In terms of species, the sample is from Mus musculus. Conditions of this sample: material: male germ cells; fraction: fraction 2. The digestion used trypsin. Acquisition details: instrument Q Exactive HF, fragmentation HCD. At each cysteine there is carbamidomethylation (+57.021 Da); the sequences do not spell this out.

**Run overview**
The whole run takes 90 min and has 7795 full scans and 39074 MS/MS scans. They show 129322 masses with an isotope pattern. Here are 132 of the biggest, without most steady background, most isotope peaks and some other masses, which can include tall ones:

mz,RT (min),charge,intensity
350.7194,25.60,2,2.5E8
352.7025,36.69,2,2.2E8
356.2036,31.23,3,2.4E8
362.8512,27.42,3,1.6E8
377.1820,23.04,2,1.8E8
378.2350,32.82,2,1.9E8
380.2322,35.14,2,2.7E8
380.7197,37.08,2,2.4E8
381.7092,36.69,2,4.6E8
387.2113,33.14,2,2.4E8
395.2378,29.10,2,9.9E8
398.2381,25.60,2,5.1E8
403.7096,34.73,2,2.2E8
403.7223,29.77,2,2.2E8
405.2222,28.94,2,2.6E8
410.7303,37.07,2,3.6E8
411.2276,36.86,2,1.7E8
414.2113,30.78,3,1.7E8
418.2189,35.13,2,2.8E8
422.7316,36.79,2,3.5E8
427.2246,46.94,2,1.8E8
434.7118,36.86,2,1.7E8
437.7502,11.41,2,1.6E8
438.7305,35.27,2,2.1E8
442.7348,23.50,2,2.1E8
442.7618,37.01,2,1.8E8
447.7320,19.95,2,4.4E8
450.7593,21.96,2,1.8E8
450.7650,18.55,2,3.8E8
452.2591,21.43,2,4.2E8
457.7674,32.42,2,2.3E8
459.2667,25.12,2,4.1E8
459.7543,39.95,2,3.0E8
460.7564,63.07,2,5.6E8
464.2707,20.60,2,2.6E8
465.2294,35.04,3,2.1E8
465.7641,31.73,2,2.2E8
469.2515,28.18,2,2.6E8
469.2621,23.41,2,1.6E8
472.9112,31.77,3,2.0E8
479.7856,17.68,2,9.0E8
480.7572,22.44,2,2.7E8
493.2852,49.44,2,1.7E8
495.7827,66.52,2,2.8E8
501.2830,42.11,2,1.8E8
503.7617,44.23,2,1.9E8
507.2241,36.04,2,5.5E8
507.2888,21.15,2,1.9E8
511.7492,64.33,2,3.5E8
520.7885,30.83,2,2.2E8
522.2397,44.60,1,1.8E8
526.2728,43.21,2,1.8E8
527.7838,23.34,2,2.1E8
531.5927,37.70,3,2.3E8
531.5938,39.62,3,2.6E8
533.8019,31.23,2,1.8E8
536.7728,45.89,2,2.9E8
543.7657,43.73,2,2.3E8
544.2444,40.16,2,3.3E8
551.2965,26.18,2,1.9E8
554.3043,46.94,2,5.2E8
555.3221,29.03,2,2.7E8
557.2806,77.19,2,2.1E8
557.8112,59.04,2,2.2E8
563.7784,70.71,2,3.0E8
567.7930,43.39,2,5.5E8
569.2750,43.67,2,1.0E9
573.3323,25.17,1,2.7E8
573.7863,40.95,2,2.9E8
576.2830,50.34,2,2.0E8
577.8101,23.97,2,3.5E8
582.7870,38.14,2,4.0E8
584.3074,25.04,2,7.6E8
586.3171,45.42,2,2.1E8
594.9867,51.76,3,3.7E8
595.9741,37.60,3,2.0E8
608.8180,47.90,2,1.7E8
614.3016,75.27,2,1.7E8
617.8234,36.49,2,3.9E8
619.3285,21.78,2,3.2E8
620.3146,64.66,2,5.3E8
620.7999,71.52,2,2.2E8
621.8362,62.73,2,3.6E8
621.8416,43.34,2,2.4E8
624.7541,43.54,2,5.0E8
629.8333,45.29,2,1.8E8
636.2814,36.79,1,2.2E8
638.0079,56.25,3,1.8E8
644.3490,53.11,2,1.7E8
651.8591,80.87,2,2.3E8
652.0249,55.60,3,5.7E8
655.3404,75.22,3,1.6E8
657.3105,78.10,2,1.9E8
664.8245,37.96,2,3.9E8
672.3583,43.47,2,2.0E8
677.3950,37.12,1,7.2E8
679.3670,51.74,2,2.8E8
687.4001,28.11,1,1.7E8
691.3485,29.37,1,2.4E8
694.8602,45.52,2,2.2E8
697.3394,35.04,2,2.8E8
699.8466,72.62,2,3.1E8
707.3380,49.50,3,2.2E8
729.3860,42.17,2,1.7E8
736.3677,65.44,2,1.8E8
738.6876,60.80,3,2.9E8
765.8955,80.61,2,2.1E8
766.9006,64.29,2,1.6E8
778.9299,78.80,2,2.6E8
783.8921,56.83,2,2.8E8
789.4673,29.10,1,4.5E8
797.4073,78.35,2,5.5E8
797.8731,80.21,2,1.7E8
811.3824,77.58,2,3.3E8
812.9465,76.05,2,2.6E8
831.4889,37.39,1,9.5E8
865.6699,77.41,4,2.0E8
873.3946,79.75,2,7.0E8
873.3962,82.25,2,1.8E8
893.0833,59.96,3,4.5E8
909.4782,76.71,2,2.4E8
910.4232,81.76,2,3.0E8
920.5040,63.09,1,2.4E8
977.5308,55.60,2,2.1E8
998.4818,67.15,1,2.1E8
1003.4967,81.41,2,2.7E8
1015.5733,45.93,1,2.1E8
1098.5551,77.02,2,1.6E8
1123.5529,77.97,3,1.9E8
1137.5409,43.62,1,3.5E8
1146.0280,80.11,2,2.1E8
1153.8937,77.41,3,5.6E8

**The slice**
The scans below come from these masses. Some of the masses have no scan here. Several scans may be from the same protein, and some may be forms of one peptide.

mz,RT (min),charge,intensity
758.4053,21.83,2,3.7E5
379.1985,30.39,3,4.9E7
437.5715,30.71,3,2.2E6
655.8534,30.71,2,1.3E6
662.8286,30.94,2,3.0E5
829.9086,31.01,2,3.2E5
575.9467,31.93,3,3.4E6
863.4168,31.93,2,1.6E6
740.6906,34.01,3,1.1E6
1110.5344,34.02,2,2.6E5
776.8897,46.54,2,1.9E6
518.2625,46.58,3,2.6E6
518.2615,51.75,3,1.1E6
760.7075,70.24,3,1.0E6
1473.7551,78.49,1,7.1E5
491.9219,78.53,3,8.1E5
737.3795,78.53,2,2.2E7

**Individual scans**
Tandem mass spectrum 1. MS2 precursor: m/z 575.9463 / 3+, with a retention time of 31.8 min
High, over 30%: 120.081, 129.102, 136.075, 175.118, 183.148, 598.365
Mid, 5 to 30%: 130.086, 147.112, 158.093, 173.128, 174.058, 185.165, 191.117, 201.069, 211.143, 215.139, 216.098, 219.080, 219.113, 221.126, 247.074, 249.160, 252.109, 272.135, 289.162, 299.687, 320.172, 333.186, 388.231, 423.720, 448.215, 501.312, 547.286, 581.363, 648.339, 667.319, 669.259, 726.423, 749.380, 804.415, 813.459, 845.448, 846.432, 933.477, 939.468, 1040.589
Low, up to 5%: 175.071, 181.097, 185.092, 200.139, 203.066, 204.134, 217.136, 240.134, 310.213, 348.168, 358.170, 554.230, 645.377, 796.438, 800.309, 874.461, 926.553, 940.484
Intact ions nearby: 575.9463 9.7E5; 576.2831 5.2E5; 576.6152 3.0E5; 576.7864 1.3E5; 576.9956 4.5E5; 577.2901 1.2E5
Fragment ions: y1 +R = 175.118, y2 +N = 289.162, y3 +V = 388.231, y4 +L = 501.312, y5 +P = 598.365, y5^2+ = 299.687, y6 +Q = 726.423, y7 +S = 813.459, y8 +L = 926.553, y9 +N = 1040.589, b2 +MD = 247.074, b7 = 800.309, y1-17 = 158.093, y2-17 = 272.135, y7-17 = 796.438, a2 = 219.080, internal PLV = 310.213
ID: MDSSQHNLSQPLVNR (prob. 0.99)
Protein: DNA topoisomerase 3-alpha (Top3a, O70157)

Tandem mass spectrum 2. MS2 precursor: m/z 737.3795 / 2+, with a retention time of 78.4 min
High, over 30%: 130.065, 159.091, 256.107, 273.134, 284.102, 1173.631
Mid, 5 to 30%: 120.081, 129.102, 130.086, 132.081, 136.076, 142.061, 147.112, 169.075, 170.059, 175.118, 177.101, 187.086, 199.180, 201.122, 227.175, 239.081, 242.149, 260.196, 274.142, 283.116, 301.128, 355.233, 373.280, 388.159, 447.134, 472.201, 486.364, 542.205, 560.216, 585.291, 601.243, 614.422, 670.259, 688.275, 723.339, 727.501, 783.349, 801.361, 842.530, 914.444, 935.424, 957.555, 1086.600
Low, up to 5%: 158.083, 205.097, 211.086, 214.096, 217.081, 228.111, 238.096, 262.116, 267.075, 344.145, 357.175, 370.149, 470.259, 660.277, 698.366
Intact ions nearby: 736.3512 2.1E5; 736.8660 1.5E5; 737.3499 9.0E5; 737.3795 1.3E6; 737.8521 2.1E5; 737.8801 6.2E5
Fragment ions: y1 +K = 147.112, y2 +I = 260.196, y3 +L = 373.280, y4 +L = 486.364, y5 +Q = 614.422, y6 +L = 727.501, y7 +D = 842.530, y8 +D = 957.555, y9 +E = 1086.600, y10 +S = 1173.631, b2 +NW = 301.128, b3 +S = 388.159, y1-18 = 129.102, y1-17 = 130.086, b2-18 = 283.116, b2-17 = 284.102, b3-18 = 370.149, a2 = 273.134, internal LL-28 = 199.180, internal SE = 217.081, internal LL = 227.175, internal LQ = 242.149, internal DDL = 344.145, internal LQL = 355.233, internal DLQ = 357.175, internal SEDD = 447.134, internal DLQL = 470.259, internal DDLQ = 472.201, immonium W = 159.091
ID: NWSEDDLQLLIK (prob. 0.99)
Protein: DnaJ homolog subfamily C member 2 (Dnajc2, P54103)

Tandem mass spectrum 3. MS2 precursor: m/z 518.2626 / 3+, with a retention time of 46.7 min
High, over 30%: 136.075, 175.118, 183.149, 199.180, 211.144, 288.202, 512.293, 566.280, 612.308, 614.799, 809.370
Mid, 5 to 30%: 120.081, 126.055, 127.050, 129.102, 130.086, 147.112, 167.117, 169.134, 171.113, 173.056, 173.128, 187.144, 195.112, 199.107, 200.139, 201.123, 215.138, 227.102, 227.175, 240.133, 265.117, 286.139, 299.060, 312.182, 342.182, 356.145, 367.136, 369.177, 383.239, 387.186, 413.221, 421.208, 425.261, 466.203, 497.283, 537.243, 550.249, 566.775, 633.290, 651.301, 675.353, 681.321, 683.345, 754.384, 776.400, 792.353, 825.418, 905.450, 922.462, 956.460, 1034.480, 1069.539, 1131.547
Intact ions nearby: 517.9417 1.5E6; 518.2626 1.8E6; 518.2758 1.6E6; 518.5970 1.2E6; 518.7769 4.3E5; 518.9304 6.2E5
Fragment ions: y1 +K = 147.112, y3 +HV = 383.239, y5 +GG = 497.283, y6 +N(+0.98) = 612.308, y7 +A = 683.345, y8 +A = 754.384, y9 +A = 825.418, y10 +M = 956.460, y11 +L = 1069.539, b2 +GD = 173.056, b3 +I = 286.139, b4 +T = 387.186, y1-18 = 129.102, y1-17 = 130.086, b4-18 = 369.177, internal PLM = 342.182, internal N(+0.98)GGH = 367.136, internal PLMA = 413.221
ID: GDITPLMAAAN(+0.98)GGHVK (prob. 0.99)
Protein: Ankyrin repeat domain-containing protein 17 (Ankrd17, Q99NH0)

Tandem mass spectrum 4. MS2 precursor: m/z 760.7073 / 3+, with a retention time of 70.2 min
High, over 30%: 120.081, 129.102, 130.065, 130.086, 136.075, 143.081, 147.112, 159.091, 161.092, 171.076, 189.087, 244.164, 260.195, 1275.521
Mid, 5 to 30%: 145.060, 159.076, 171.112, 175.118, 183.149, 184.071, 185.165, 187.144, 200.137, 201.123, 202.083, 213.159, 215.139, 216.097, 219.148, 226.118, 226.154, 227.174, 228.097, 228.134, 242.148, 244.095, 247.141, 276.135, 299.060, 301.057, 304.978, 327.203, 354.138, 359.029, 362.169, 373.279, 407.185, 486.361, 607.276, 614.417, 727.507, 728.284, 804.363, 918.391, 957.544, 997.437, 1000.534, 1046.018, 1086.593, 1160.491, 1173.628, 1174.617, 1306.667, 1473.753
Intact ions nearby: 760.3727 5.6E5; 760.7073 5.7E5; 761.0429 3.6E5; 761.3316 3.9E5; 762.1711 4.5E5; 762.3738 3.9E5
Fragment ions: y1 +K = 147.112, y2 +I = 260.195, y3 +L = 373.279, y3^2+ = 187.144, y4 +L = 486.361, y5 +Q = 614.417, y6 +L = 727.507, y8 +DD = 957.544, y9 +E = 1086.593, y10 +S = 1173.628, y12 +NW = 1473.753, y20^2+ = 1046.018, b2 +ST = 189.087, y1-18 = 129.102, y1-17 = 130.086, b2-18 = 171.076, b3-18 = 228.097, a2 = 161.092, internal GGS-18 = 184.071, internal GGS = 202.083, internal TGG = 216.097, immonium W = 159.091
ID: STGGSGSGSKNWSEDDLQLLIK picked at isotope +1 (prob. 0.99)
Protein: DnaJ homolog subfamily C member 2 (Dnajc2, P54103)

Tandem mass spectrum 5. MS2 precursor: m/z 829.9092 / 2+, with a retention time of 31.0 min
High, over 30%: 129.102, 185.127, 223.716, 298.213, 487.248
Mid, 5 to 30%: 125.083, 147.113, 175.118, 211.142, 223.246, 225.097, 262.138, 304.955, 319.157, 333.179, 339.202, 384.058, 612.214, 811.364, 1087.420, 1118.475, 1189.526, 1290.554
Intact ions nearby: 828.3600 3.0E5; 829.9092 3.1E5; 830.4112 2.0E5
Fragment ions: y1 +K = 147.113, y2 +N(+0.98) = 262.138, y3 +G = 319.157, y5 +PA = 487.248, y10 = 1118.475, y11 +A = 1189.526, y12 +T = 1290.554, b2 +AL = 185.127, b3 +L = 298.213, y1-18 = 129.102
ID: ALLATASQCQQPAGN(+0.98)K (prob. 0.98)
Protein: Adenylyl cyclase-associated protein 1 (Cap1, P40124)

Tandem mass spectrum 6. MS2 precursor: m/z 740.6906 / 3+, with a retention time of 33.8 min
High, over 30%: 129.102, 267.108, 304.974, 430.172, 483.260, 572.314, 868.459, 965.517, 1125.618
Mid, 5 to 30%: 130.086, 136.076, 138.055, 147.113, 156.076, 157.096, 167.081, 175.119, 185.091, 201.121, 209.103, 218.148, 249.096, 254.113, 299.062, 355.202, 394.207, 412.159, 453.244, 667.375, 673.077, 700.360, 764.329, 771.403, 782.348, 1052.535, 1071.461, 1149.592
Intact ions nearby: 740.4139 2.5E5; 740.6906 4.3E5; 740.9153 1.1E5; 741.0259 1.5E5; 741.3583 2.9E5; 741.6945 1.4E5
Fragment ions: y1 +R = 175.119, y6 = 572.314, y7 +Q = 700.360, y8 +A = 771.403, y9 +P = 868.459, y10 +P = 965.517, y10^2+ = 483.260, y11 +S = 1052.535, y12 +P = 1149.592, b2 +EH = 267.108, b3 +Y = 430.172, b10 = 1071.461, b2-18 = 249.096, b3-18 = 412.159, b7-18 = 782.348, internal GV-28 = 129.102, internal GV = 157.096, internal SP-18 = 167.081, internal SP = 185.091, internal PPAQ = 394.207, immonium Y = 136.076
ID: EHYPVSSPSSPSPPAQPGGVSR (prob. 0.90)
Protein: Ankyrin repeat domain-containing protein 17 (Ankrd17, Q99NH0)

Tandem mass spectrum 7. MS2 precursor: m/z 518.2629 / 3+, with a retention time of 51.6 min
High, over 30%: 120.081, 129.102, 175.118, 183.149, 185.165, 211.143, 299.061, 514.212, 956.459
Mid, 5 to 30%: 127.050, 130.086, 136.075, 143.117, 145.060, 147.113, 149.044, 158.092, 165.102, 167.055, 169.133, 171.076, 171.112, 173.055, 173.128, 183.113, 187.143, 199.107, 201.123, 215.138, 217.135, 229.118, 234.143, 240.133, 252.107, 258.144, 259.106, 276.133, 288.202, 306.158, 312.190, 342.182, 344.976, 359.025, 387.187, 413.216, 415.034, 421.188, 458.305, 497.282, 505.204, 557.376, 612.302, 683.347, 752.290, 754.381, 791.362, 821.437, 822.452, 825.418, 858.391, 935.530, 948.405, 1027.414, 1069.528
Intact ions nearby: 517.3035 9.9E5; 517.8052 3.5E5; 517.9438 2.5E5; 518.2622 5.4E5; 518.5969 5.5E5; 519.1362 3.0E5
Same precursor as scan 3, but 5 min later. The peaks in common include that scan's b4, y1, y5, y6, y7, y8, y9 and y10.
Fragment ions: y1 +K = 147.113, y5 = 497.282, y6 +N(+0.98) = 612.302, y7 +A = 683.347, y8 +A = 754.381, y9 +A = 825.418, y9^2+ = 413.216, y10 +M = 956.459, b2 +GD = 173.055, b4 +IT = 387.187, y1-18 = 129.102, y1-17 = 130.086, a2 = 145.060, a3 = 258.144, internal GGH = 252.107, internal ITP = 312.190, internal PLM = 342.182
ID: GDITPLMAAAN(+0.98)GGHVK (prob. 0.99)
Protein: Ankyrin repeat domain-containing protein 17 (Ankrd17, Q99NH0)

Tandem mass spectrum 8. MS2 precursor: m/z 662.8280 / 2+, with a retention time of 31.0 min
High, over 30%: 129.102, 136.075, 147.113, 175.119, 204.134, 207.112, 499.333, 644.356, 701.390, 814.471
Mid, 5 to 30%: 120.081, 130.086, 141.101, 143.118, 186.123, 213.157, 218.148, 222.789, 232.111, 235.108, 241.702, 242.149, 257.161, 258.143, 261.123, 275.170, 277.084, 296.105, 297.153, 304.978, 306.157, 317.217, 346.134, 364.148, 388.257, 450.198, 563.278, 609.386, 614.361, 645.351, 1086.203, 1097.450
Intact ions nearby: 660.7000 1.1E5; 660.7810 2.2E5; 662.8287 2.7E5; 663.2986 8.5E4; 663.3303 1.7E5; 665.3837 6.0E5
Fragment ions: y1 +R = 175.119, y4 +PVK = 499.333, y5 +D = 614.361, y6 +S = 701.390, y7 +L = 814.471, b2 +AY = 235.108, b3 +E = 364.148, b3-18 = 346.134, a2 = 207.112, internal M(+15.99)L = 261.123, internal EM(+15.99) = 277.084, immonium Y = 136.075
ID: AYEM(+15.99)LSDPVKR (prob. 0.99)
Protein: DnaJ homolog subfamily C member 2 (Dnajc2, P54103)

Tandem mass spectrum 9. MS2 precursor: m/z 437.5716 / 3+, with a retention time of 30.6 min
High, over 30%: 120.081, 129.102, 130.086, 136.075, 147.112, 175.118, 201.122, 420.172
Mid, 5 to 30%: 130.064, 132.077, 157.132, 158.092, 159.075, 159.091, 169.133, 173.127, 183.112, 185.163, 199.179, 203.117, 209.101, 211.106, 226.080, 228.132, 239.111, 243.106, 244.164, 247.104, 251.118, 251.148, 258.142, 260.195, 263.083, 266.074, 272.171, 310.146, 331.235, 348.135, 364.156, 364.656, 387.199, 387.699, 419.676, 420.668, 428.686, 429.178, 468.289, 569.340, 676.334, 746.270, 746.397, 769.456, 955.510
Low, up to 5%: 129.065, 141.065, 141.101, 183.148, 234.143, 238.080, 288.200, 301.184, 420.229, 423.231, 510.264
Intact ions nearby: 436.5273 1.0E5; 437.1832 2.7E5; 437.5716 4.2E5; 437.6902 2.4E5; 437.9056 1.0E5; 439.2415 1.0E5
Fragment ions: y1 +K = 147.112, y2 +L = 260.195, y3 +A = 331.235, y4 +H = 468.289, y5 +T = 569.340, y7 +SI = 769.456, y9 +GE = 955.510, b2 +IN = 228.132, y1-18 = 129.102, y1-17 = 130.086, b2-17 = 211.106, internal THA = 310.146, internal ITHA = 423.231
ID: INQGESITHALK (prob. 0.99)
Protein: Adenylyl cyclase-associated protein 1 (Cap1, P40124)

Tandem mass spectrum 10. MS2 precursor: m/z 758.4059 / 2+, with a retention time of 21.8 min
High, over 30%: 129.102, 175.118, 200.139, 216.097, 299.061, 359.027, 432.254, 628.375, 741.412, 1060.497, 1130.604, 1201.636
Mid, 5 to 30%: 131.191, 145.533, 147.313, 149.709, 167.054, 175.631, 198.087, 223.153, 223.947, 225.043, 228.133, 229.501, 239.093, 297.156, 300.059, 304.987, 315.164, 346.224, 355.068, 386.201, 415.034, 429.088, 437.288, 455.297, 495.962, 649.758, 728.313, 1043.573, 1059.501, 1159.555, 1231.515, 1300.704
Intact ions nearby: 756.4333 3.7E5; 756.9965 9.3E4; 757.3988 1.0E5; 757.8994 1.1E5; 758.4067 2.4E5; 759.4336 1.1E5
Fragment ions: y1 +R = 175.118, y6 = 628.375, y10 = 1043.573, y11 +S = 1130.604, y12 +A = 1201.636, y13 +V = 1300.704, b2 +NT = 216.097, b3 +V = 315.164, b4 +A = 386.201, b2-18 = 198.087, b3-18 = 297.156
ID: NTVASSEAKPAATIR (prob. 0.90)
Protein: Nuclear factor related to kappa-B-binding protein (Nfrkb, Q6PIJ4)

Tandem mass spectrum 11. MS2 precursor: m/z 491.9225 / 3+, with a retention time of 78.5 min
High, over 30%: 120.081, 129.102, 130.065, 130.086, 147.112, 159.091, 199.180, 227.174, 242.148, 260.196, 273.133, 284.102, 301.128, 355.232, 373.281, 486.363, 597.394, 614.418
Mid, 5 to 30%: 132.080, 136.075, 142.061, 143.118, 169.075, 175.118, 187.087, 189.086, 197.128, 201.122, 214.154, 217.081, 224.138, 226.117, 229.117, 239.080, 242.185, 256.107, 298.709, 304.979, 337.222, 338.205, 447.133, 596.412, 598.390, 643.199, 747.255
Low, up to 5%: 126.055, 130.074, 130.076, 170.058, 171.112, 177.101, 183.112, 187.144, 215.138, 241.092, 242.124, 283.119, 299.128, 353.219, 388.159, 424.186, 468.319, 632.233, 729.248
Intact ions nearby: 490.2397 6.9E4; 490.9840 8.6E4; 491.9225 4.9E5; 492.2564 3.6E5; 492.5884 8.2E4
The same neutral mass as scan 2, in a different charge state and at about the same time. The peaks in common include scan 2's b2, b3, y1, y2, y3, y4 and y5.
Fragment ions: y1 +K = 147.112, y2 +I = 260.196, y3 +L = 373.281, y3^2+ = 187.144, y4 +L = 486.363, y5 +Q = 614.418, b2 +NW = 301.128, b3 +S = 388.159, b5 +ED = 632.233, b6 +D = 747.255, y1-18 = 129.102, y1-17 = 130.086, y2-18 = 242.185, y5-17 = 597.394, b2-18 = 283.119, b2-17 = 284.102, b6-18 = 729.248, a2 = 273.133, internal SE-28 = 189.086, internal LL-28 = 199.180, internal DL-28 = 201.122, internal LQ-28 = 214.154, internal SE = 217.081, internal LL = 227.174, internal DL = 229.117, internal LQ = 242.148, internal LQL = 355.232, internal SEDD = 447.133, internal LQLL = 468.319, immonium W = 159.091
ID: NWSEDDLQLLIK (prob. 0.99)
Protein: DnaJ homolog subfamily C member 2 (Dnajc2, P54103)

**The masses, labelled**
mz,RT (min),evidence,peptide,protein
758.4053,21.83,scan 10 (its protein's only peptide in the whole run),NTVASSEAKPAATIR,Nfrkb (rests on one peptide)
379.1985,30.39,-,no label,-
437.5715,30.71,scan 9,INQGESITHALK,Cap1
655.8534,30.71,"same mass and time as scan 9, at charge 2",INQGESITHALK,Cap1
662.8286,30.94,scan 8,AYEM(+15.99)LSDPVKR,Dnajc2
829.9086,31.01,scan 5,ALLATASQCQQPAGN(+0.98)K,Cap1
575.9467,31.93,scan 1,MDSSQHNLSQPLVNR,Top3a
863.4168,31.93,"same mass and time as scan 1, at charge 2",MDSSQHNLSQPLVNR,Top3a
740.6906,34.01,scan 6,EHYPVSSPSSPSPPAQPGGVSR,Ankrd17
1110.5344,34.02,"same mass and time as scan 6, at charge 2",EHYPVSSPSSPSPPAQPGGVSR,Ankrd17
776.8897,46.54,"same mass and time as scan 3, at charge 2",GDITPLMAAAN(+0.98)GGHVK,Ankrd17
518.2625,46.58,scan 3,GDITPLMAAAN(+0.98)GGHVK,Ankrd17
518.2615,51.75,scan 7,GDITPLMAAAN(+0.98)GGHVK,Ankrd17
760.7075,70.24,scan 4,STGGSGSGSKNWSEDDLQLLIK picked at isotope +1,Dnajc2
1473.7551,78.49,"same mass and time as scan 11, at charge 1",NWSEDDLQLLIK,Dnajc2
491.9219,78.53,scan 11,NWSEDDLQLLIK,Dnajc2
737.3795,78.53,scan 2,NWSEDDLQLLIK,Dnajc2

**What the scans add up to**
- Scans 2, 4, 8 and 11: 3 peptides of DnaJ homolog subfamily C member 2 (Dnajc2, P54103). These scans cover residues 144-154 and 443-464 of its 621 residues.
- Scans 3, 6 and 7: 2 peptides of Ankyrin repeat domain-containing protein 17 (Ankrd17, Q99NH0). These scans cover residues 296-311 and 2032-2053 of its 2603 residues.
- Scans 5 and 9: 2 peptides of Adenylyl cyclase-associated protein 1 (Cap1, P40124). These scans cover residues 84-99 and 260-271 of its 474 residues.